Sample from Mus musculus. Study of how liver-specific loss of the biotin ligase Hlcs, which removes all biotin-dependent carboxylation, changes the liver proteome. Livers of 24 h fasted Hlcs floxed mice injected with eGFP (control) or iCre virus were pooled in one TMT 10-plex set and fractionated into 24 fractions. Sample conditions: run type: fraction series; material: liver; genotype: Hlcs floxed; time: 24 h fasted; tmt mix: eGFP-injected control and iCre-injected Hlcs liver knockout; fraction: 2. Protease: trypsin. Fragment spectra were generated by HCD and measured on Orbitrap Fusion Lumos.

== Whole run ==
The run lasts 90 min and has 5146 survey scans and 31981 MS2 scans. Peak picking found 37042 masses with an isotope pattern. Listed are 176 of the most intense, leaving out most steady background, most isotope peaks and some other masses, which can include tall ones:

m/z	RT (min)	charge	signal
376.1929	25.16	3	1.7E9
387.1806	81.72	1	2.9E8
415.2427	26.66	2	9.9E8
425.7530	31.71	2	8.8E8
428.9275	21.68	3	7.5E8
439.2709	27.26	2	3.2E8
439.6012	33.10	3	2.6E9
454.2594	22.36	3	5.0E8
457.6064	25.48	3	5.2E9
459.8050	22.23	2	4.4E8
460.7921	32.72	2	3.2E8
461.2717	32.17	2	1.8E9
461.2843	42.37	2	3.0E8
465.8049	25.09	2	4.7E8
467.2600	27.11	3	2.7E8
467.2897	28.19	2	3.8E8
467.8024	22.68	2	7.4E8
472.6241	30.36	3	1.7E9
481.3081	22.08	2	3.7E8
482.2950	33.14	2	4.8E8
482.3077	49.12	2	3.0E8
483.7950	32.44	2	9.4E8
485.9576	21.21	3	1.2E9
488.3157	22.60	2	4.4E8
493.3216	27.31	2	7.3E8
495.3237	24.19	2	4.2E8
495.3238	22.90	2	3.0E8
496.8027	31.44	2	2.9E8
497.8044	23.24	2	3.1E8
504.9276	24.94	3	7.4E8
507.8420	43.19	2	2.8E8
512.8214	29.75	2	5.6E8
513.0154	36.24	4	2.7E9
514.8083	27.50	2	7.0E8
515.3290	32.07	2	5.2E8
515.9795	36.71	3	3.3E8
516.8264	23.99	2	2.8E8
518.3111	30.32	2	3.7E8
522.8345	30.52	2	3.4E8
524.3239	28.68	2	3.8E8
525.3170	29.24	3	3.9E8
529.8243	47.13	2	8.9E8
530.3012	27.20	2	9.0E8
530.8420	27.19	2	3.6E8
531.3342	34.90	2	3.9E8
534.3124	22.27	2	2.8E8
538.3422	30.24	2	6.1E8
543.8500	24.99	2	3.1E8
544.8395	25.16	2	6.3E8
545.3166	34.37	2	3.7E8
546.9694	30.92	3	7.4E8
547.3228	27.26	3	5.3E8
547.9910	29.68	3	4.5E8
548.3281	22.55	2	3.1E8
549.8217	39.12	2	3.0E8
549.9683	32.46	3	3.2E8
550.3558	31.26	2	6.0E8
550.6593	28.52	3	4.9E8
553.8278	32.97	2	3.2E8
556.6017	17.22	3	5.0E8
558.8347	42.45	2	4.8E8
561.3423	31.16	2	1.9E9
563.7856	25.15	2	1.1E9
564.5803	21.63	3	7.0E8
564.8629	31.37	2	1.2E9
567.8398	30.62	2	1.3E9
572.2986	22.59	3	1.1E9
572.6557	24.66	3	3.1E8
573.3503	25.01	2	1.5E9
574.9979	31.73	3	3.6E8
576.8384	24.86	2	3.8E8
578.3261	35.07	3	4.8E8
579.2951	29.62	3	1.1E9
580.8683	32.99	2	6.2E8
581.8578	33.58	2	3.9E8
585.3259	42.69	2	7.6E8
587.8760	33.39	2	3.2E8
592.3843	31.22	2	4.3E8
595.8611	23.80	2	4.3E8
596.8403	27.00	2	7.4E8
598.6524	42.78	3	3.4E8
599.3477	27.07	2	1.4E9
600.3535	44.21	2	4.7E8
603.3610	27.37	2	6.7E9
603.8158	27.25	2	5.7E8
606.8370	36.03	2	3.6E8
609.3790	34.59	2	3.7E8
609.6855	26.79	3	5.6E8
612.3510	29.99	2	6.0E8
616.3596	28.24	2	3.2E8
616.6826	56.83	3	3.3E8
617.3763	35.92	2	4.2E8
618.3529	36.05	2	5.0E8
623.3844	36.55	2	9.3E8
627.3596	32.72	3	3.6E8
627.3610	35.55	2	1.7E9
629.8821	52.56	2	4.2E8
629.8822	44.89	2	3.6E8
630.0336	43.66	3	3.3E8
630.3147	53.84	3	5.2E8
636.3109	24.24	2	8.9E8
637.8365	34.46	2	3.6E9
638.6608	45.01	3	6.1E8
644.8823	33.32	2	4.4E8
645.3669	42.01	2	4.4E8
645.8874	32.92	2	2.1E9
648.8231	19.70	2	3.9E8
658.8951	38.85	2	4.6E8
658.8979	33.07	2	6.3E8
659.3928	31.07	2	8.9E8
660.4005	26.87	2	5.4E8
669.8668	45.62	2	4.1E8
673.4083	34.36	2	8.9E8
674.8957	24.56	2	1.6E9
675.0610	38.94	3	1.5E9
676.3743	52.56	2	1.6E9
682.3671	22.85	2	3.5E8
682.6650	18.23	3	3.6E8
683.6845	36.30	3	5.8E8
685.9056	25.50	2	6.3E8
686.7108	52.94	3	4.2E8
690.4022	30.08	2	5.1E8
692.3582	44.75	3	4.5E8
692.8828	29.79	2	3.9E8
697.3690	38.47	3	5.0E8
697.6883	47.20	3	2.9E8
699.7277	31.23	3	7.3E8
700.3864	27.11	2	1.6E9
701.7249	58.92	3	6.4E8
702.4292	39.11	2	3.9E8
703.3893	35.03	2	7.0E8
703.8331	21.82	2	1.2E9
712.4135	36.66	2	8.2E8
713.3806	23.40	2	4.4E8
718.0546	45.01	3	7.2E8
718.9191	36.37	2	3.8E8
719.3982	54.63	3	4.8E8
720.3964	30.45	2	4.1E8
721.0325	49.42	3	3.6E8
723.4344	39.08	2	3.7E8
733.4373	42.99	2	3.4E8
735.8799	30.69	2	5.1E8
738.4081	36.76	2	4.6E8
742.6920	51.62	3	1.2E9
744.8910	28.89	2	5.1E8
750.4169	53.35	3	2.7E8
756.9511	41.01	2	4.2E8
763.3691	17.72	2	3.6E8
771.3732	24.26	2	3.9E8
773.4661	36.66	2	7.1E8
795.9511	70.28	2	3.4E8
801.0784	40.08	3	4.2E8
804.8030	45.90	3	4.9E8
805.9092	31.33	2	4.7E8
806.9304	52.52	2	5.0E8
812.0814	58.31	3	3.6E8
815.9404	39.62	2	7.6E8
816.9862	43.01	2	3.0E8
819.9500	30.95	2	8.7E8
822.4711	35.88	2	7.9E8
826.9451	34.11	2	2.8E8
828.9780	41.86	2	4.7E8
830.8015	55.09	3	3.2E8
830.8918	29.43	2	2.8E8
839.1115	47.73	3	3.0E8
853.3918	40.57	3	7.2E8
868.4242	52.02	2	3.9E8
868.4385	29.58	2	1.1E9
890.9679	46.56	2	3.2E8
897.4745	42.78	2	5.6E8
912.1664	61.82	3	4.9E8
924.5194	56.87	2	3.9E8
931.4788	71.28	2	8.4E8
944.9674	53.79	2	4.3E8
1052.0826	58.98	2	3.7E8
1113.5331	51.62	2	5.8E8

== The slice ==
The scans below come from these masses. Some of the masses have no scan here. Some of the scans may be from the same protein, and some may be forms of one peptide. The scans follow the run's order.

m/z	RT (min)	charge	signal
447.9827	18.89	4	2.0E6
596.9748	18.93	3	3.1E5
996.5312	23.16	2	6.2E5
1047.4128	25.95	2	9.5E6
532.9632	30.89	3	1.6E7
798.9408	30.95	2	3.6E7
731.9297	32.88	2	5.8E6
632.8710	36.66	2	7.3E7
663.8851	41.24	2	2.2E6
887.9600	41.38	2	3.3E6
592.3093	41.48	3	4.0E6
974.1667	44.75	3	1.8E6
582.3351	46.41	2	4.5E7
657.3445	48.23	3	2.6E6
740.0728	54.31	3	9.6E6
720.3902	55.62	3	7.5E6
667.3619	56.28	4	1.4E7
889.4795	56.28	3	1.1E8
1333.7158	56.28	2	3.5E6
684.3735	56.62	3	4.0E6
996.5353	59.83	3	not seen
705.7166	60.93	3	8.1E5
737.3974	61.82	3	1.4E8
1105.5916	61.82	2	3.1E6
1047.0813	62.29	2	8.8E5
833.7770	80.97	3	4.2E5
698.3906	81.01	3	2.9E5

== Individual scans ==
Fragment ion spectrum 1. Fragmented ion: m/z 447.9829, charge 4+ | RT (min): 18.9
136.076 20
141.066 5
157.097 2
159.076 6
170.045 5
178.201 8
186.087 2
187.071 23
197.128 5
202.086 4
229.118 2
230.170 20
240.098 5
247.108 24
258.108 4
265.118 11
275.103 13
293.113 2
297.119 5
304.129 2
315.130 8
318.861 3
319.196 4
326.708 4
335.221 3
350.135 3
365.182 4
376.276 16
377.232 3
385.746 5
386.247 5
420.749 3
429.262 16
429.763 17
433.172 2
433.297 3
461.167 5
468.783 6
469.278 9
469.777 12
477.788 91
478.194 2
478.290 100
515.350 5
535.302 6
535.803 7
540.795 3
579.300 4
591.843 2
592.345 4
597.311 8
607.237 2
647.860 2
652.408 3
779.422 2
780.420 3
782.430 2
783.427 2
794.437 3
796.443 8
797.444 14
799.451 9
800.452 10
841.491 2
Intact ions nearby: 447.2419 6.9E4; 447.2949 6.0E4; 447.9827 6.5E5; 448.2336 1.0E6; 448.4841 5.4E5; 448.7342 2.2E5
Peptide: EYGEQIDPSTHRK(tmt)
Confidence: confident, 99%
Matched peaks: 478.29 y6++ M+1, 477.79 y6++, 136.08 imm(Y), 230.17 tag ion, 429.76 y5++ M+1, 429.26 y5++, 376.28 y1, 275.10 b2-H2O, 265.12 a2, 469.28 y6-NH3++, 315.13 internal GEQ, 535.80 y7++ M+1, 535.30 y7++, 468.78 y6-H2O++, 515.35 y2-NH3, 297.12 internal GEQ-H2O, 461.17 b4-H2O, 385.75 y4++, 326.71 y3-NH3++, 579.30 internal PSTHR, 652.41 y3-NH3, 335.22 y3++, 318.86 y6+++, 420.75 y5-NH3++, 350.14 b3, 377.23 y4-NH3++, 607.24 b5, 478.19 internal YGEQ, 293.11 b2, 591.84 y8++

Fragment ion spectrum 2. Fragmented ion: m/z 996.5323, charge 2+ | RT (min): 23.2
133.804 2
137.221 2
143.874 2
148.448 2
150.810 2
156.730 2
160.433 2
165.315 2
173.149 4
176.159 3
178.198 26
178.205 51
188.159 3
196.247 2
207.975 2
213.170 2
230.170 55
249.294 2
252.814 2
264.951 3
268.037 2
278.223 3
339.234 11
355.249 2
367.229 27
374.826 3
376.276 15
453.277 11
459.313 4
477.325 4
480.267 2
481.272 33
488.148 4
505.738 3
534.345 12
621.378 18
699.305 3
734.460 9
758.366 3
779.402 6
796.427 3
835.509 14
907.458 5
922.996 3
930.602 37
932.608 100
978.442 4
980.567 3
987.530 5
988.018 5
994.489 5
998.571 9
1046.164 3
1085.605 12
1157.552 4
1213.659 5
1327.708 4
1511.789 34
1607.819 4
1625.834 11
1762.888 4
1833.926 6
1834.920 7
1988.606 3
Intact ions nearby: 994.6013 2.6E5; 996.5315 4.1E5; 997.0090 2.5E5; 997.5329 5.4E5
Peptide: (tmt)-HNPSNQSYTLSGTK(tmt)
Confidence: confident, 99%
Matched peaks: 230.17 tag ion, 1511.79 y12, 481.27 b2, 367.23 b1, 621.38 y4, 376.28 y1, 835.51 y6, 1085.61 y8, 534.35 y3, 1625.83 y13, 453.28 a2, 339.23 a1, 734.46 y5, 998.57 y7, 779.40 b5, 988.02 precursor-NH3++, 1213.66 y9, 987.53 precursor-H2O++, 994.49 b7, 907.46 b6, 1157.55 b8, 1327.71 y10, 459.31 y2-H2O, 477.33 y2, 1607.82 y13-H2O, 980.57 y7-H2O, 758.37 b12++

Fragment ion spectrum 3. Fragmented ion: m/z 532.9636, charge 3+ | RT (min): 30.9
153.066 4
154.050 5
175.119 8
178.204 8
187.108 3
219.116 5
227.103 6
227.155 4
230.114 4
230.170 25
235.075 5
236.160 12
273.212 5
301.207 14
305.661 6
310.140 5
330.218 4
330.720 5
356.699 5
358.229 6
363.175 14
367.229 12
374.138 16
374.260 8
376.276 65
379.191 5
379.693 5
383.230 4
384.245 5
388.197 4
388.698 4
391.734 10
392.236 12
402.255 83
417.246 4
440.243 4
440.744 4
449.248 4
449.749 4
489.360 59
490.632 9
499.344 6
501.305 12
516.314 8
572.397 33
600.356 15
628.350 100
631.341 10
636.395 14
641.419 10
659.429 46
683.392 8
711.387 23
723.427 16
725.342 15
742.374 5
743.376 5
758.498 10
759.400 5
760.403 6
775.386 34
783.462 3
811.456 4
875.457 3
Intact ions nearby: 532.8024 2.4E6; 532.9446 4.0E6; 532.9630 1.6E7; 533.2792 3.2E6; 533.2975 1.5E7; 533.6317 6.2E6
Peptide: (tmt)-ATPEM(ox)VSM(ox)LK(tmt)
Confidence: confident, 99%
Matched peaks: 628.35 b4, 402.26 b2, 376.28 y1, 489.36 y2, 659.43 y4-CH4SO, 775.39 b5, 572.40 y3-CH4SO, 230.17 tag ion, 711.39 b5-CH4SO, 723.43 y4, 374.14 internal PEM(ox), 600.36 a4, 636.40 y3, 301.21 b1, 758.50 y5-CH4SO, 374.26 a2, 227.10 internal PE, 384.25 b2-H2O, 235.08 internal SM(ox), 273.21 a1, 187.11 internal VS

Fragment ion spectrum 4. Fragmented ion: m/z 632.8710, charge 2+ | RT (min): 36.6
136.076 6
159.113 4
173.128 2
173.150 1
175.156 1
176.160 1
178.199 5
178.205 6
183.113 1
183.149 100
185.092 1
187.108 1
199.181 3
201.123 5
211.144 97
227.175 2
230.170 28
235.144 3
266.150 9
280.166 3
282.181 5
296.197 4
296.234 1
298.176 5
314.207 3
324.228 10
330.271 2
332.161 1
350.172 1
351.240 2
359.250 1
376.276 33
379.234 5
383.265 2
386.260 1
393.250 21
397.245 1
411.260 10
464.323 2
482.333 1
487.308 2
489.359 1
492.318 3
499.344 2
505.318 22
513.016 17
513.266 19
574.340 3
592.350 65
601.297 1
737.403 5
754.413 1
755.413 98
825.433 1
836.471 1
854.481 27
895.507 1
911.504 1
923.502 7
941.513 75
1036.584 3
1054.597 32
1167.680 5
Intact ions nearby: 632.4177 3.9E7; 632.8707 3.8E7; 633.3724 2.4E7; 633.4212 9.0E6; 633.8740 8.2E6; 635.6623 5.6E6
Peptide: none found

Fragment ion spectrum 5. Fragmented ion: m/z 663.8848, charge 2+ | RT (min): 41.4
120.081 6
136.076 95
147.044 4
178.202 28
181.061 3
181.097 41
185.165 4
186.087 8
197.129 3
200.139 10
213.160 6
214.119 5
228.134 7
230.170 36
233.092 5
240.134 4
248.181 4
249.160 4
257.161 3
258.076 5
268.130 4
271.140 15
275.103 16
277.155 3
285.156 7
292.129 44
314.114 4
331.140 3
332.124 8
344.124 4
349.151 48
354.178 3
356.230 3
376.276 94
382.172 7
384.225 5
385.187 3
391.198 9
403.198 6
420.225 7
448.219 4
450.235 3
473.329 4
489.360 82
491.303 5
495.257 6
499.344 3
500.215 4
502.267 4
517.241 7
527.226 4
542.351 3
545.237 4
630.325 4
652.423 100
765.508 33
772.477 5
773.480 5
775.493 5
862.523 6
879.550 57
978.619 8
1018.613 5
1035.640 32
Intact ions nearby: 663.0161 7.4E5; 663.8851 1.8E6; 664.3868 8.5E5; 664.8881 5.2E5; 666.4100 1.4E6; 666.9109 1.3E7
Peptide: YQGVNLYIK(tmt)
Confidence: confident, 99%
Matched peaks: 652.42 y3, 136.08 imm(Y), 376.28 y1, 489.36 y2, 879.55 y5, 349.15 b3, 292.13 b2, 230.17 tag ion, 765.51 y4, 1035.64 y7, 275.10 b2-NH3, 271.14 internal GVN, 200.14 internal NL-CO, 391.20 internal NLY, 332.12 b3-NH3, 186.09 internal QG, 978.62 y6, 420.23 a4, 228.13 internal NL, 285.16 internal QGV, 862.52 y5-NH3, 214.12 internal VN, 384.23 internal GVNL, 1018.61 y7-NH3, 249.16 internal LY-CO, 545.24 b5-NH3, 448.22 b4, 331.14 b3-H2O, 277.16 internal LY

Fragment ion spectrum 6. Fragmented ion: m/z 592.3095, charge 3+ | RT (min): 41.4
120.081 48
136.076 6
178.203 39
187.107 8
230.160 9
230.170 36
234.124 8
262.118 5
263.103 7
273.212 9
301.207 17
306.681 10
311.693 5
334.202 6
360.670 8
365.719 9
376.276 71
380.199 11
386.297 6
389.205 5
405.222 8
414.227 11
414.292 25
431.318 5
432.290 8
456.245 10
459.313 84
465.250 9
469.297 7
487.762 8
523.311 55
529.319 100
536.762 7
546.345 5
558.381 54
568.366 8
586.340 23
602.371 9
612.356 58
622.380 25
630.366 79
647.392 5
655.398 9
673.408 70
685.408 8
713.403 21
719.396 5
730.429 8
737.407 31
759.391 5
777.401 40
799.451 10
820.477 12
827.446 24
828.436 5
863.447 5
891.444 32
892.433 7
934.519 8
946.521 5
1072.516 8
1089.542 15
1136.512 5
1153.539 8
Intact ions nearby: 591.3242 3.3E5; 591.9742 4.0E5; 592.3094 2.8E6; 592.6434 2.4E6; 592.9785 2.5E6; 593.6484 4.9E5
Peptide: (tmt)-ALDTM(ox)NFDVM(ox)K(tmt)
Confidence: confident, 99%
Matched peaks: 529.32 b3, 459.31 y2-CH4SO, 630.37 b4, 376.28 y1, 673.41 y4-CH4SO, 612.36 b4-H2O, 523.31 y2, 558.38 y3-CH4SO, 120.08 imm(F), 777.40 b5, 230.17 tag ion, 891.44 b6, 737.41 y4, 414.29 b2, 622.38 y3, 827.45 b6-CH4SO, 713.40 b5-CH4SO, 301.21 b1, 1089.54 b8-CH4SO, 820.48 y5-CH4SO, 602.37 a4, 273.21 a1, 934.52 y6-CH4SO, 234.12 internal NF-CO, 1153.54 b8, 263.10 internal FD, 386.30 a2, 759.39 b5-H2O, 863.45 a6, 311.69 y3++, 262.12 internal NF, 719.40 y4-H2O, 1136.51 b8-NH3

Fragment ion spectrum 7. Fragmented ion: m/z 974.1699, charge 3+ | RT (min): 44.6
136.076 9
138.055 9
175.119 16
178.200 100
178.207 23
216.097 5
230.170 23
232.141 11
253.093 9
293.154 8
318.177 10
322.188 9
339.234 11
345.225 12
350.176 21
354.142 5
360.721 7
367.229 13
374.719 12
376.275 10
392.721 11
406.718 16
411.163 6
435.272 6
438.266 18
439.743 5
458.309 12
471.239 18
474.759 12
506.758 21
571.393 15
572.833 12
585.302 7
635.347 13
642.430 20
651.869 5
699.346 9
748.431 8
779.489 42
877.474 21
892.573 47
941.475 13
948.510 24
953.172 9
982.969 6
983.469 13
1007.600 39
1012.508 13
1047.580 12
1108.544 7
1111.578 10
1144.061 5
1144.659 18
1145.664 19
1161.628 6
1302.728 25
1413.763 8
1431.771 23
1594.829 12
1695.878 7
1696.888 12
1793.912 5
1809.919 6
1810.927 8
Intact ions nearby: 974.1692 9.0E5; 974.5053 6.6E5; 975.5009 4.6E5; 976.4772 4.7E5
Peptide: (tmt)-HAM(ox)NLEAVNTYEGTHDIHALILGR
Confidence: confident, 99%
Matched peaks: 892.57 y8, 779.49 y7, 1007.60 y9, 1302.73 y12, 948.51 b7-CH4SO, 1431.77 y13, 230.17 tag ion, 506.76 b7++, 877.47 b6-CH4SO, 350.18 b4++, 642.43 y6, 1145.66 y10 M+1, 471.24 b6++, 1144.66 y10, 438.27 b2, 406.72 b5++, 175.12 y1, 571.39 y5, 1012.51 b7, 635.35 b4-CH4SO, 941.48 b6, 367.23 b1, 1594.83 y14, 345.23 y3, 572.83 y10++, 1696.89 y15 M+1, 458.31 y4, 1047.58 b8-CH4SO, 339.23 a1, 232.14 y2, 1111.58 b8, 136.08 imm(Y), 699.35 b4, 253.09 internal HD, 322.19 internal IHA, 748.43 b5-CH4SO, 1413.76 y13-H2O, 1810.93 y16 M+1, 293.15 b3++, 1695.88 y15, 585.30 b3, 435.27 internal IHAL, 1161.63 b9-CH4SO, 411.16 internal GTHD, 1809.92 y16, 216.10 internal NT, 354.14 internal THD, 651.87 y12++

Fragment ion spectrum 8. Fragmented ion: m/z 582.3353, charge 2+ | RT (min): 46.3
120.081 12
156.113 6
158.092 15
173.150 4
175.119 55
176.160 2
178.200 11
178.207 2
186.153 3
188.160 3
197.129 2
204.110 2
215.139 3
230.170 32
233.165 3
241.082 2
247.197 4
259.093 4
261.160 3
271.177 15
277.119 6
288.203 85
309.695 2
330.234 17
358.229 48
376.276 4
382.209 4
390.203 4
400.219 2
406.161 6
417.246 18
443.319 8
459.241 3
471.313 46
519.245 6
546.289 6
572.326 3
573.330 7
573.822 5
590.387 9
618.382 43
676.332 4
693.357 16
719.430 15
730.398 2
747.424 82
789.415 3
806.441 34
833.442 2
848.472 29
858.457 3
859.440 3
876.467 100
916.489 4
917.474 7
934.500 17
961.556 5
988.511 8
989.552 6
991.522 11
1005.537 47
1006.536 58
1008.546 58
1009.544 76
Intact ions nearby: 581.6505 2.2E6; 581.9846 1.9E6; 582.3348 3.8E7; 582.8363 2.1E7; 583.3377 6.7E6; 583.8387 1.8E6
Peptide: (tmt)-QLFEELR
Confidence: confident, 99%
Matched peaks: 876.47 b5, 288.20 y2, 747.42 b4, 175.12 y1, 358.23 b1, 471.31 b2, 618.38 b3, 806.44 y6, 230.17 tag ion, 848.47 a5, 417.25 y3, 330.23 a1, 693.36 y5, 719.43 a4, 271.18 y2-NH3, 158.09 y1-NH3, 120.08 imm(F), 590.39 a3, 443.32 a2, 573.33 precursor-H2O++, 989.55 b6, 519.25 internal LFEE, 406.16 internal FEE, 546.29 y4, 277.12 internal FE, 573.82 precursor-NH3++, 961.56 a6, 259.09 internal EE, 390.20 internal LFE, 676.33 y5-NH3, 858.46 b5-H2O, 789.42 y6-NH3, 233.17 internal LF-CO, 859.44 b5-NH3, 261.16 internal LF, 400.22 y3-NH3, 241.08 internal EE-H2O, 730.40 b4-NH3

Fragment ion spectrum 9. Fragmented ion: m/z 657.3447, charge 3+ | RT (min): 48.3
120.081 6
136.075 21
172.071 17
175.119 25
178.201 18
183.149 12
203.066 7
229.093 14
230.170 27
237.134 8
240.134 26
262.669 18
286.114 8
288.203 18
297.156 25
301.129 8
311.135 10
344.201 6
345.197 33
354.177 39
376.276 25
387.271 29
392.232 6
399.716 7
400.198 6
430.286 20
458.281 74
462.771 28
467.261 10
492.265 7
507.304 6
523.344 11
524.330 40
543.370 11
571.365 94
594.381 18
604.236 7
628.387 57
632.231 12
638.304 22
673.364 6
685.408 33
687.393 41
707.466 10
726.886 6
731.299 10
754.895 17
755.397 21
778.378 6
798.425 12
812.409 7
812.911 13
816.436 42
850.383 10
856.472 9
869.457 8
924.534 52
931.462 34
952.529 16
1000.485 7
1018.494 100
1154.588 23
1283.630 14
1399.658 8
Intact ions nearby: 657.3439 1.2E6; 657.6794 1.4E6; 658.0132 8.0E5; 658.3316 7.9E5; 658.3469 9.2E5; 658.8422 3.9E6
Peptide: (tmt)-DILGGN(-nh3)GISDEYHVIR
Confidence: tentative, 50%
Matched peaks: 1018.49 y8, 571.37 b3, 458.28 b2, 628.39 b4, 924.53 a8, 816.44 y6, 687.39 y5, 524.33 y4, 931.46 y7, 685.41 b5, 345.20 b1, 387.27 y3, 230.17 tag ion, 175.12 y1, 1154.59 b10, 136.08 imm(Y), 430.29 a2, 262.67 y4++, 288.20 y2, 952.53 b8, 1283.63 b11, 798.43 y6-H2O, 543.37 a3, 1399.66 y13, 237.13 internal HV, 301.13 internal YH, 399.72 y6-H2O++, 1000.49 y8-H2O, 203.07 internal SD, 344.20 y5++, 507.30 y4-NH3, 400.20 internal YHV

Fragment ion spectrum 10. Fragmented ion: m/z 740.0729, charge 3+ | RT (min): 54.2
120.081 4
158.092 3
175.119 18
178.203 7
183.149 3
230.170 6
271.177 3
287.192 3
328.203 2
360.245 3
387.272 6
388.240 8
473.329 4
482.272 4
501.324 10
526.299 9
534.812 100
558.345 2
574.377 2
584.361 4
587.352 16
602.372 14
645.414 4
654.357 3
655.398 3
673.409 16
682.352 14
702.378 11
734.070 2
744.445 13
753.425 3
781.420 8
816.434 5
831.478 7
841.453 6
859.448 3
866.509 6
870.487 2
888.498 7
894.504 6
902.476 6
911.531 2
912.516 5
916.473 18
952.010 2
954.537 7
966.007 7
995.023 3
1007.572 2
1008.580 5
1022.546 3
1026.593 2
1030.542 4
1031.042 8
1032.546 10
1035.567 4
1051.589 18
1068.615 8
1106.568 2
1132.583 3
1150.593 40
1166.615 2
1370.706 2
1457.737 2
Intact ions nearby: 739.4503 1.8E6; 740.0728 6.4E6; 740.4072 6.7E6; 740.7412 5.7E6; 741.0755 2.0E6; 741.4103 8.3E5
Peptide: (tmt)-GTITAASGFDPLRDAEVLR
Confidence: confident, 99%
Matched peaks: 534.81 y9++, 1150.59 b10, 175.12 y1, 916.47 b16++, 1051.59 y9-NH3, 673.41 b5, 587.35 y5, 602.37 b4, 682.35 internal PLRDAE, 744.45 b6, 702.38 y6, 501.32 b3, 526.30 y9-NH3++, 388.24 b2, 1068.62 y9, 888.50 b8, 966.01 b17++, 954.54 y8-NH3, 831.48 b7, 230.17 tag ion, 841.45 y7-NH3, 387.27 y3, 816.43 b14++, 120.08 imm(F), 473.33 a3, 482.27 internal DPLR, 1035.57 b9, 584.36 b4-H2O, 645.41 a5, 859.45 y16++, 271.18 y2-NH3, 1132.58 b10-H2O, 360.25 a2, 158.09 y1-NH3, 287.19 b1, 655.40 b5-H2O, 1022.55 b18++, 1166.62 y10-NH3, 1457.74 y13-NH3, 734.07 precursor-H2O+++, 870.49 b8-H2O, 1007.57 a9, 574.38 a4, 1370.71 y12-NH3

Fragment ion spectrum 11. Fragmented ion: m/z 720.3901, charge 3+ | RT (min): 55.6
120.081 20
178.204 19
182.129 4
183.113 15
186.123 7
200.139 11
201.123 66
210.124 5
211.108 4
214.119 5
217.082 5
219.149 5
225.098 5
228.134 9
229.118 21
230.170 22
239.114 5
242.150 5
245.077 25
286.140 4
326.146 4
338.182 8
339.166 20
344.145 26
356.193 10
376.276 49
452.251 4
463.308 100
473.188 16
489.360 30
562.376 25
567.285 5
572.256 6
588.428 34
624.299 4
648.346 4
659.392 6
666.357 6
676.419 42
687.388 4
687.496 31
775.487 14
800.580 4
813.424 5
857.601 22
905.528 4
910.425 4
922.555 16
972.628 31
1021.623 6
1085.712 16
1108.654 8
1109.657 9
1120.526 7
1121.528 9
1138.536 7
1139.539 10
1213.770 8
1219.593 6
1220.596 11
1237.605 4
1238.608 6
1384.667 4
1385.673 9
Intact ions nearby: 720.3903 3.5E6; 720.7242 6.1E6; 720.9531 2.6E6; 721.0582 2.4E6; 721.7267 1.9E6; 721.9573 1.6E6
Peptide: DLDEVLQTHSVFVNVSK(tmt)
Confidence: confident, 99%
Matched peaks: 463.31 y2, 201.12 a2, 376.28 y1, 676.42 y4, 344.15 b3, 562.38 y3, 245.08 internal DE, 230.17 tag ion, 229.12 b2, 120.08 imm(F), 922.56 y6, 473.19 b4, 775.49 y5, 1139.54 b10 M+1, 1109.66 y8 M+1, 1108.65 y8, 186.12 internal VN-CO, 1138.54 b10, 1120.53 b10-H2O, 1021.62 y7, 1219.59 b11-H2O, 572.26 b5, 659.39 y4-NH3, 239.11 internal TH, 225.10 internal HS, 242.15 internal LQ, 214.12 internal VN, 217.08 internal DE-CO, 905.53 y6-NH3, 211.11 b2-H2O, 326.15 internal THS, 1384.67 b12, 1237.61 b11

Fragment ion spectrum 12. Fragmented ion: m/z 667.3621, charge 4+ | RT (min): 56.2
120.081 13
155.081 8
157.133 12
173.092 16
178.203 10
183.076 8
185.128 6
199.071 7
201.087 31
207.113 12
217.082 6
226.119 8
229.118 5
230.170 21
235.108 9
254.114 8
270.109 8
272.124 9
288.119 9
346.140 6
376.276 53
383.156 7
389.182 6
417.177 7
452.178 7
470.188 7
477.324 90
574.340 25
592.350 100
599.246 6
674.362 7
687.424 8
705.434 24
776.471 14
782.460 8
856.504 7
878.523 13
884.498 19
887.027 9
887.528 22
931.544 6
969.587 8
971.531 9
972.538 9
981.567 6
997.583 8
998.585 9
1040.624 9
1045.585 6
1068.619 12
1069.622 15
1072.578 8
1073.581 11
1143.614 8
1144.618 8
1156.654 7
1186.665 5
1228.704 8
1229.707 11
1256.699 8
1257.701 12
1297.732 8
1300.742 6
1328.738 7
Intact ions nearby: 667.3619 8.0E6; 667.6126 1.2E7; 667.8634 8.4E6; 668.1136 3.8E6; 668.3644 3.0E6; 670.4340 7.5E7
Peptide: EAAESFATSPLSYRPVAIALDTK(tmt)
Confidence: fairly confident, 90%
Matched peaks: 592.35 y3, 477.32 y2, 376.28 y1, 201.09 b2, 574.34 y3-H2O, 705.43 y4, 230.17 tag ion, 173.09 a2, 776.47 y5, 120.08 imm(F), 207.11 internal SF-CO, 157.13 internal AI-CO, 272.12 b3, 235.11 internal SF, 887.03 y14++, 288.12 internal AES, 687.42 y4-H2O, 254.11 b3-H2O, 270.11 internal AES-H2O, 183.08 b2-H2O, 383.16 b4-H2O, 470.19 b5-H2O, 199.07 internal ES-H2O, 185.13 internal AI, 217.08 internal ES, 229.12 internal LD

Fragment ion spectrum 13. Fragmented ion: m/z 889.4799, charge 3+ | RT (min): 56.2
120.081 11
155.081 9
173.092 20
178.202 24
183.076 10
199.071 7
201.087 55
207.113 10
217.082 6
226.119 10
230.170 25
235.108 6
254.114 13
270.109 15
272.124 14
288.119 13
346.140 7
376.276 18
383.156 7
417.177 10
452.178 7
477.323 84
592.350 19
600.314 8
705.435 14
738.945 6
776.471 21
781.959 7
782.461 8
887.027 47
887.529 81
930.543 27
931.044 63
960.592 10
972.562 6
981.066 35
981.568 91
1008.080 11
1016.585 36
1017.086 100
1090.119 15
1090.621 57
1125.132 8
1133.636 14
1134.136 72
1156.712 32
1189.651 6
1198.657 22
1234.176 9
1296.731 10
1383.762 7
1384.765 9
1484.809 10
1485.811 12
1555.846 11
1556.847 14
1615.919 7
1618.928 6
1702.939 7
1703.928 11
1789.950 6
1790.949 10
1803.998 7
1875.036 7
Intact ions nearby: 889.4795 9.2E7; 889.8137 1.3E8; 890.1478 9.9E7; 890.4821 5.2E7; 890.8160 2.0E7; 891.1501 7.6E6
The same neutral mass as scan 12, in a different charge state and at about the same time. Shared peaks include scan 12's b2, b3, y1, y2, y3, y4, y5 and y14++.
Peptide: EAAESFATSPLSYRPVAIALDTK(tmt)
Confidence: confident, 99%
Matched peaks: 477.32 y2, 887.53 y14++ M+1, 201.09 b2, 887.03 y14++, 1016.59 y17++, 981.07 y16++, 1156.71 y9, 930.54 y15++, 230.17 tag ion, 776.47 y5, 173.09 a2, 592.35 y3, 376.28 y1, 1090.12 y18++, 270.11 internal AES-H2O, 1133.64 y19++, 272.12 b3, 705.44 y4, 288.12 internal AES, 254.11 b3-H2O, 1008.08 y17-NH3++, 120.08 imm(F), 960.59 y7, 207.11 internal SF-CO, 183.08 b2-H2O, 782.46 y12++ M+1, 1125.13 y19-NH3++, 199.07 internal ES-H2O, 383.16 b4-H2O, 781.96 y12++, 972.56 y16-NH3++, 217.08 internal ES, 235.11 internal SF, 1189.65 y20-NH3++

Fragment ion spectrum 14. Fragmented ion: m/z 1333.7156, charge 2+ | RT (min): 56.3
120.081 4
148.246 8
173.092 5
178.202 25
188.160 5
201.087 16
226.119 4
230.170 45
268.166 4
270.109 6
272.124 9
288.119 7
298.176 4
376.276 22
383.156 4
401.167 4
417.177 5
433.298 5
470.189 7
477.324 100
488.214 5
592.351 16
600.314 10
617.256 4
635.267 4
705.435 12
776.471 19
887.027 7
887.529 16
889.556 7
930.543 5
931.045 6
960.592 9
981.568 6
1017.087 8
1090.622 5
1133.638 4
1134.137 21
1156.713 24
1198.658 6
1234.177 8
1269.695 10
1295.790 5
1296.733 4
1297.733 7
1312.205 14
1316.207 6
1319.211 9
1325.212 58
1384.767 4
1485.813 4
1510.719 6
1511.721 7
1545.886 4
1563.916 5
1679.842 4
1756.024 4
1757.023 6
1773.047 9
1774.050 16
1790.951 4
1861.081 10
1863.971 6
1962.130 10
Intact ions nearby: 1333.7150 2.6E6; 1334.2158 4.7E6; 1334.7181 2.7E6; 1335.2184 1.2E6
Same neutral mass as scan 13, at another charge and at about the same time. Shared peaks include scan 13's y3, y4, y5, y7, y9, y14++, y15++ and y19++.
Peptide: EAAESFATSPLSYRPVAIALDTK(tmt)
Confidence: confident, 99%
Matched peaks: 477.32 y2, 1325.21 precursor-NH3++, 230.17 tag ion, 1156.71 y9, 376.28 y1, 776.47 y5, 1774.05 y14 M+1, 201.09 b2, 592.35 y3, 705.44 y4, 960.59 y7, 272.12 b3, 1773.05 y14, 889.56 y6, 887.03 y14++, 1511.72 b14 M+1, 288.12 internal AES, 470.19 b5-H2O, 931.05 y15++ M+1, 1757.02 y14-NH3 M+1, 270.11 internal AES-H2O, 1510.72 b14, 173.09 a2, 930.54 y15++, 1295.79 y10-NH3, 617.26 b6-H2O, 268.17 internal PVA, 383.16 b4-H2O, 401.17 b4, 298.18 internal SPL, 1756.02 y14-NH3, 120.08 imm(F), 1133.64 y19++, 635.27 b6, 1545.89 y12-NH3

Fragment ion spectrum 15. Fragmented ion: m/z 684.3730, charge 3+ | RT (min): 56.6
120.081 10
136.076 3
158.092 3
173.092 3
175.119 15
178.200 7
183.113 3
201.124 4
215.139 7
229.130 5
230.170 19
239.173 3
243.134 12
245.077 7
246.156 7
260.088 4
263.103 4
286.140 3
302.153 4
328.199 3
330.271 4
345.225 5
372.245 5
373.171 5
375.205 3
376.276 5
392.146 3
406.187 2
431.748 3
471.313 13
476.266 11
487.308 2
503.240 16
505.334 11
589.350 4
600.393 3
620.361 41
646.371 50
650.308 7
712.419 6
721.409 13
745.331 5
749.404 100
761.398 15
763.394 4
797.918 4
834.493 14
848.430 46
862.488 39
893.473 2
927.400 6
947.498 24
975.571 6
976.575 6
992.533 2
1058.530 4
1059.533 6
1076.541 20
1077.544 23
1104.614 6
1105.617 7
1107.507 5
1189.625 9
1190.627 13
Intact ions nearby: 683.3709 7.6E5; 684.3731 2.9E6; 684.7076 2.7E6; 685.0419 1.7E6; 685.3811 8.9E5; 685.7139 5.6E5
Peptide: K(tmt)FDEILEVSDGIMVAR
Confidence: confident, 98%
Matched peaks: 749.40 b4, 646.37 y6, 848.43 y8, 620.36 b3, 862.49 b5, 947.50 y9, 1077.54 y10 M+1, 1076.54 y10, 230.17 tag ion, 761.40 y7, 175.12 y1, 834.49 a5, 721.41 a4, 1190.63 y11 M+1, 243.13 internal EI, 476.27 y4, 505.33 b2, 120.08 imm(F), 1189.63 y11, 1105.62 b7 M+1, 245.08 internal DE, 215.14 internal EI-CO, 246.16 y2, 1104.61 b7, 976.58 b6 M+1, 975.57 b6, 229.13 y2-NH3, 373.17 internal SDGI, 345.23 y3, 302.15 internal GIM, 1058.53 y10-H2O, 330.27 a1, 260.09 internal SDG, 589.35 y5, 263.10 internal FD, 431.75 b5++, 158.09 y1-NH3, 375.21 b4++, 392.15 internal FDE, 328.20 y3-NH3, 286.14 internal DGI

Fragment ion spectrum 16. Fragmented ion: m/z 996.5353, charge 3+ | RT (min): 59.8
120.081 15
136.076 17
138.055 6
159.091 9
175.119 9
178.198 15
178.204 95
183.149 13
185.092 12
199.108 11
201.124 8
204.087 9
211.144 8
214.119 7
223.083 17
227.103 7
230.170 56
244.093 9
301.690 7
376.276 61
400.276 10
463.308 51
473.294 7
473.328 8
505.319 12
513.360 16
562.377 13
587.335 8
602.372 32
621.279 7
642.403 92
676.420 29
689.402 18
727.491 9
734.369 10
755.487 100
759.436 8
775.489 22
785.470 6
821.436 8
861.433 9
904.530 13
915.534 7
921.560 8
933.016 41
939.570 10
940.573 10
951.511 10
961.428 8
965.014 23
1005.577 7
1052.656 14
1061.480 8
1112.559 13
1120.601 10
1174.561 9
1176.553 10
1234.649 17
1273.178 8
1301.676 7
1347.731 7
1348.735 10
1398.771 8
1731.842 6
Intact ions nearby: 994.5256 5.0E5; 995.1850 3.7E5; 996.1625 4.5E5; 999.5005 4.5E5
Peptide: (tmt)-GLIEIPSLSEENEINDTEVNVSK(tmt)
Confidence: confident, 99%
Matched peaks: 755.49 b5, 642.40 b4, 376.28 y1, 230.17 tag ion, 463.31 y2, 676.42 y4, 775.49 y5, 1234.65 y9, 513.36 b3, 1052.66 b8, 562.38 y3, 904.53 y6, 183.15 internal IP-CO, 185.09 internal PS, 1120.60 y8, 1348.74 y10 M+1, 400.28 b2, 940.57 b7 M+1, 939.57 b7, 727.49 a5, 244.09 internal EN, 921.56 b7-H2O, 201.12 internal SL, 211.14 internal IP, 1347.73 y10, 1005.58 y7, 214.12 internal VN

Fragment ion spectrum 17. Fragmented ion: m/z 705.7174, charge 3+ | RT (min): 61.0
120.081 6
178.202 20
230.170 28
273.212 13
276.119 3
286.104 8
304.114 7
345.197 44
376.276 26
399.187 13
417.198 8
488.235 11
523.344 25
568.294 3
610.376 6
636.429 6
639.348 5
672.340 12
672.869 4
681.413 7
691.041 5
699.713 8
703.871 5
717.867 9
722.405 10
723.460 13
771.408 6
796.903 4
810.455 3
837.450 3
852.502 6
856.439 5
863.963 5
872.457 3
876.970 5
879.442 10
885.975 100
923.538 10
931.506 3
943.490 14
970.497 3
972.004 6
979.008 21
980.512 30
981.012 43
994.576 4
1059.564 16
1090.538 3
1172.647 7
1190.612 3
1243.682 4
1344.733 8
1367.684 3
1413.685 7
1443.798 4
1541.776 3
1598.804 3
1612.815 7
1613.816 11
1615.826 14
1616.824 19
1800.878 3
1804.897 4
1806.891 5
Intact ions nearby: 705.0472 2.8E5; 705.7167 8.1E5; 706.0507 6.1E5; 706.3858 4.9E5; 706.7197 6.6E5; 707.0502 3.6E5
Peptide: (tmt)-DPTEVTAIGAVEASFK(tmt) and a sodium ion in place of a proton (+21.982 Da), position not fixed by the fragments
Confidence: fairly confident, 90%
Matched peaks: 885.98 y15++, 345.20 b1, 230.17 tag ion, 376.28 y1, 523.34 y2, 1059.56 y8, 943.49 b7, 672.34 b4, 722.41 y12++, 1344.73 y11, 699.71 precursor-H2O+++, 1172.65 y9, 681.41 y4, 120.08 imm(F), 610.38 y3, 771.41 b5, 876.97 y15-H2O++, 1243.68 y10, 672.87 y11++, 1443.80 y12, 872.46 b6, 837.45 y14++, 931.51 y6

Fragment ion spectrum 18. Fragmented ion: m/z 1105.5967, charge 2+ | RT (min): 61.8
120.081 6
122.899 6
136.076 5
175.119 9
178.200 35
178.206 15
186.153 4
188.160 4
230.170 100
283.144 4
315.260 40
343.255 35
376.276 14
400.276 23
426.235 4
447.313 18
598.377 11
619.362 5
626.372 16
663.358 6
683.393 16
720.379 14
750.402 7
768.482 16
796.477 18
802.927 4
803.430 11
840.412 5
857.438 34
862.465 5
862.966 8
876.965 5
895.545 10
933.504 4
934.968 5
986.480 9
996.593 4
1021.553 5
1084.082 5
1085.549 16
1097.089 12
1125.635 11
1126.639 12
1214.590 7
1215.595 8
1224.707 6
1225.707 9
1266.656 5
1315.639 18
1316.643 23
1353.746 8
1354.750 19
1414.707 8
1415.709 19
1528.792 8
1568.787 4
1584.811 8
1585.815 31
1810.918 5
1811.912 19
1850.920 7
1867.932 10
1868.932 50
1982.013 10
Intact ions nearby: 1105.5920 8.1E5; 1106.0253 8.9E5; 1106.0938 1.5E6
Peptide: (tmt)-IGPEGLVTEVEHGGFLGNR
Confidence: confident, 99%
Matched peaks: 230.17 tag ion, 315.26 a1, 343.26 b1, 857.44 y8, 400.28 b2, 1316.64 y12 M+1, 1315.64 y12, 796.48 b6, 626.37 b4, 768.48 a6, 683.39 b5, 1085.55 y10, 720.38 y7, 1097.09 precursor-NH3++, 1126.64 b9 M+1, 1125.64 b9, 598.38 a4, 895.55 b7, 1867.93 y18, 986.48 y9, 175.12 y1, 1584.81 y15, 1215.60 y11 M+1, 1353.75 b11, 1414.71 y13, 1850.92 y18-NH3, 1214.59 y11, 120.08 imm(F), 663.36 y6, 1224.71 b10, 840.41 y8-NH3, 1810.92 y17, 802.93 b14++, 996.59 b8

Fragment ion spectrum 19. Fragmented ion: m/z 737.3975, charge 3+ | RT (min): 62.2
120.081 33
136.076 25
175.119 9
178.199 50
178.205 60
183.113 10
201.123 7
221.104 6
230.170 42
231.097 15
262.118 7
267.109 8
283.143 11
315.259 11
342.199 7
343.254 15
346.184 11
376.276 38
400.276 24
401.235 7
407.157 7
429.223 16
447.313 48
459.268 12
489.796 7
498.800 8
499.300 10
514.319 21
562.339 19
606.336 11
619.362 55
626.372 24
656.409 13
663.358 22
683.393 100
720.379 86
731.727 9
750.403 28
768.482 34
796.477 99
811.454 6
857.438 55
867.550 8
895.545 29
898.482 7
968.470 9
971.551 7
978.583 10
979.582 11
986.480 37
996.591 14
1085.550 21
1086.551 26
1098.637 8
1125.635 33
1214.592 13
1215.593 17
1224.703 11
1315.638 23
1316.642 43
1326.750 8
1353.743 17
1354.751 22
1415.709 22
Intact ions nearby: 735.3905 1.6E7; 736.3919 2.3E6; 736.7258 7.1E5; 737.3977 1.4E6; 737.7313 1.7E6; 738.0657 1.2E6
Same neutral mass as scan 18, in a different charge state and at about the same time. Recurring here: scan 18's y1, y6, y7, y8, y9, y10, y11 and y12.
Peptide: (tmt)-IGPEGLVTEVEHGGFLGNR
Confidence: confident, 99%
Matched peaks: 683.39 b5, 796.48 b6, 720.38 y7, 857.44 y8, 230.17 tag ion, 986.48 y9, 768.48 a6, 1125.64 b9, 120.08 imm(F), 895.55 b7, 1086.55 y10 M+1, 626.37 b4, 400.28 b2, 1315.64 y12, 1354.75 b11 M+1, 663.36 y6, 1085.55 y10, 1215.59 y11 M+1, 1353.74 b11, 429.22 y8++, 343.25 b1, 231.10 internal TE, 996.59 b8, 1214.59 y11, 459.27 y4, 1224.70 b10, 346.18 y3, 979.58 b8-H2O M+1, 606.34 y5, 315.26 a1, 183.11 internal VT-H2O, 978.58 b8-H2O, 175.12 y1, 731.73 precursor-NH3+++, 968.47 y9-H2O, 867.55 a7, 267.11 internal EH, 262.12 internal GGF, 201.12 internal VT

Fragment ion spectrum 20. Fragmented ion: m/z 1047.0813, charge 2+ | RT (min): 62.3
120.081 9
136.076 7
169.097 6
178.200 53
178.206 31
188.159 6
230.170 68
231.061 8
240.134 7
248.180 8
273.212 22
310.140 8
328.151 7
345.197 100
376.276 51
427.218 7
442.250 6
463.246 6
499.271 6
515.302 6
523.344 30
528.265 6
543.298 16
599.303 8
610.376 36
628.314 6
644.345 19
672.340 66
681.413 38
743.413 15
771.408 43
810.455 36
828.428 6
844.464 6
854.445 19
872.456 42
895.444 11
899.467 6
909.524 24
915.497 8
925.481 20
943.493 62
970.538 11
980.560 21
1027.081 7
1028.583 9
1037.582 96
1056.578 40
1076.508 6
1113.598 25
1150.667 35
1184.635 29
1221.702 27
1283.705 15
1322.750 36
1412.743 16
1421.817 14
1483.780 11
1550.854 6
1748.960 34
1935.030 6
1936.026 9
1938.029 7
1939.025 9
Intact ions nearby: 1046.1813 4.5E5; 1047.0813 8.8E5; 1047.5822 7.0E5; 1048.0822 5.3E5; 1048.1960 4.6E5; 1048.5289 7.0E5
Against scan 17, the neutral mass is about 21.98 Da lighter. Shared peaks include that scan's b4, b5, b6, b7, y1, y2, y3 and y4. Moved by the same mass: that scan's y6 to 909.52, y8 to 1037.58, y9 to 1150.67, y10 to 1221.70, y11 to 1322.75.
Peptide: (tmt)-DPTEVTAIGAVEASFK(tmt)
Confidence: confident, 99%
Matched peaks: 345.20 b1, 1037.58 y8, 230.17 tag ion, 672.34 b4, 943.49 b7, 376.28 y1, 771.41 b5, 872.46 b6, 1056.58 b8, 681.41 y4, 810.46 y5, 1322.75 y11, 610.38 y3, 1150.67 y9, 1748.96 y15, 523.34 y2, 1184.64 b10, 1221.70 y10, 1113.60 b9, 909.52 y6, 980.56 y7, 925.48 b7-H2O, 854.45 b6-H2O, 644.35 a4, 1412.74 b12, 543.30 b3, 743.41 a5, 1283.71 b11, 1421.82 y12, 1483.78 b13, 1028.58 a8, 120.08 imm(F), 599.30 internal PTEVTA, 310.14 internal PTE-H2O, 915.50 a7, 427.22 internal PTEV, 328.15 internal PTE, 442.25 b2, 528.27 internal PTEVT, 1550.85 y13, 515.30 a3, 844.46 a6

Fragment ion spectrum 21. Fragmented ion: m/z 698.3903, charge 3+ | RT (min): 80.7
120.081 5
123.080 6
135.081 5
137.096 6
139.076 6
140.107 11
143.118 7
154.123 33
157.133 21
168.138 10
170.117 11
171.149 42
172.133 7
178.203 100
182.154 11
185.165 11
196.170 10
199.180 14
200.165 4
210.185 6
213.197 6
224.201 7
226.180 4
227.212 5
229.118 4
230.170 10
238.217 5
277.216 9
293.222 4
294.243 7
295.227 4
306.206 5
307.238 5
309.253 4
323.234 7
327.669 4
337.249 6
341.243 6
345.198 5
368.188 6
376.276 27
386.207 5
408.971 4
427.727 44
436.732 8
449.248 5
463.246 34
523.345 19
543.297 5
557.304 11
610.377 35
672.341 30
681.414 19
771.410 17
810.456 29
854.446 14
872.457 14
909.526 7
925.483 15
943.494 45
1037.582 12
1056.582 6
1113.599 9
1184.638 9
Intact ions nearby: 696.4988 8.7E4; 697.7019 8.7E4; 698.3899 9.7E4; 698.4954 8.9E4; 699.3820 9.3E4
Same neutral mass as scan 20, at another charge, but 18 min later. Shared peaks include that scan's b10, y1, y2, y3, y4, y5, y6 and y8.
Peptide: (tmt)-DPTEVTAIGAVEASFK(tmt)
Confidence: confident, 99%
Matched peaks: 943.49 b7, 610.38 y3, 672.34 b4, 810.46 y5, 376.28 y1, 523.35 y2, 681.41 y4, 771.41 b5, 925.48 b7-H2O, 854.45 b6-H2O, 872.46 b6, 1037.58 y8, 230.17 tag ion, 1184.64 b10, 1113.60 b9, 909.53 y6, 1056.58 b8, 543.30 b3, 345.20 b1, 120.08 imm(F)

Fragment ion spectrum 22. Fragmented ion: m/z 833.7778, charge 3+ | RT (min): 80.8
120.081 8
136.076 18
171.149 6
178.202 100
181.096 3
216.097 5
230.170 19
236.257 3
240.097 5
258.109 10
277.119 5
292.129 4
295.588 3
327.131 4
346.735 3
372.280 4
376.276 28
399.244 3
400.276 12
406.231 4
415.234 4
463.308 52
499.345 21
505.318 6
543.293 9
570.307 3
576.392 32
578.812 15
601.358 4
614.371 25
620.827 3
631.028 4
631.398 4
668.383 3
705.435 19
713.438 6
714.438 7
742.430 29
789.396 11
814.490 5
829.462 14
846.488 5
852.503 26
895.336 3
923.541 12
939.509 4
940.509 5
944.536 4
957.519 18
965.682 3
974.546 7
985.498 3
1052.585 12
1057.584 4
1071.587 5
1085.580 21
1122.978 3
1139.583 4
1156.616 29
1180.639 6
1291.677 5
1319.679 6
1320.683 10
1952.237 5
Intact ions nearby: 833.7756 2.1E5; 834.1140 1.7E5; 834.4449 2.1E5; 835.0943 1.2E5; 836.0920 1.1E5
Peptide: (tmt)-GIVDQSQQAYQEAFEISK(tmt)
Confidence: confident, 99%
Matched peaks: 463.31 y2, 576.39 y3, 742.43 b5, 1156.62 b9, 376.28 y1, 852.50 y5, 614.37 b4, 1085.58 b8, 499.35 b3, 705.44 y4, 230.17 tag ion, 957.52 b7, 136.08 imm(Y), 829.46 b6, 400.28 b2, 1052.59 y7, 923.54 y6, 258.11 internal QE, 120.08 imm(F), 714.44 a5, 1319.68 b10, 1180.64 y8, 277.12 internal FE, 1291.68 a10, 240.10 internal QE-H2O, 216.10 internal QS, 939.51 b7-H2O, 1139.58 b9-NH3, 1057.58 a8, 372.28 a2, 292.13 internal YQ

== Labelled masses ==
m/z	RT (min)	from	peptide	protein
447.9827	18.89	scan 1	EYGEQIDPSTHRK(tmt)	Cnpy2
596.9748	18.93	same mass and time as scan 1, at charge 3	EYGEQIDPSTHRK(tmt)	Cnpy2
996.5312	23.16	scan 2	(tmt)-HNPSNQSYTLSGTK(tmt)	Gcdh
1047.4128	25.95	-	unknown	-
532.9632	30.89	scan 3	(tmt)-ATPEM(ox)VSM(ox)LK(tmt)	Gcdh
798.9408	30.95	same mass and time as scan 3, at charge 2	(tmt)-ATPEM(ox)VSM(ox)LK(tmt)	Gcdh
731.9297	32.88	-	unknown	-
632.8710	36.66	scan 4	unknown	-
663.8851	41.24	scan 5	YQGVNLYIK(tmt)	Pabpc4
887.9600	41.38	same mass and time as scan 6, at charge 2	(tmt)-ALDTM(ox)NFDVM(ox)K(tmt)	Pabpc4
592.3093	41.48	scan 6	(tmt)-ALDTM(ox)NFDVM(ox)K(tmt)	Pabpc4
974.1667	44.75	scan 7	(tmt)-HAM(ox)NLEAVNTYEGTHDIHALILGR	Gcdh
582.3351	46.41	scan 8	(tmt)-QLFEELR	Pklr (or a close relative)
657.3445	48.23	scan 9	(tmt)-DILGGN(-nh3)GISDEYHVIR (only a guess)	Gcdh, if the peptide is right
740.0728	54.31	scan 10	(tmt)-GTITAASGFDPLRDAEVLR	Anxa11
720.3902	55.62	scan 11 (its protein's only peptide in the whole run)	DLDEVLQTHSVFVNVSK(tmt)	Sbds (rests on one peptide)
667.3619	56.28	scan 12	EAAESFATSPLSYRPVAIALDTK(tmt)	Pklr
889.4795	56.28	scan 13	EAAESFATSPLSYRPVAIALDTK(tmt)	Pklr
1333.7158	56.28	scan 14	EAAESFATSPLSYRPVAIALDTK(tmt)	Pklr
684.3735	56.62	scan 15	K(tmt)FDEILEVSDGIMVAR	a variant or close relative of Pklr
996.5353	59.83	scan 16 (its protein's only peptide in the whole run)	(tmt)-GLIEIPSLSEENEINDTEVNVSK(tmt)	Ahsa2 (rests on one peptide)
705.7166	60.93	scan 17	(tmt)-DPTEVTAIGAVEASFK(tmt) with a sodium ion in place of a proton (+21.982 Da) (unlocalised)	Pklr
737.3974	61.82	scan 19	(tmt)-IGPEGLVTEVEHGGFLGNR	Pklr
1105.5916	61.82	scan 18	(tmt)-IGPEGLVTEVEHGGFLGNR	Pklr
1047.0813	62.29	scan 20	(tmt)-DPTEVTAIGAVEASFK(tmt)	Pklr
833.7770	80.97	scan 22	(tmt)-GIVDQSQQAYQEAFEISK(tmt)	Ywhaz
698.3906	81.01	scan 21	(tmt)-DPTEVTAIGAVEASFK(tmt)	Pklr

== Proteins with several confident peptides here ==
- Scans 2, 3 and 7: 3 peptides of Glutaryl-CoA dehydrogenase, mitochondrial (Gcdh, Q60759). These scans cover residues 197-210, 362-371 and 403-426 of its 438 residues. Scan 9 may belong here too.
- Scans 5 and 6: 2 peptides of Polyadenylate-binding protein (Pabpc4, Q6PHQ9). These scans cover residues 68-78 and 291-299 of its 660 residues.
- Scans 8, 12, 13, 14, 15, 17, 18, 19, 20 and 21: 5 peptides of Pyruvate kinase PKLR (Pklr, P53657) or of its close relatives.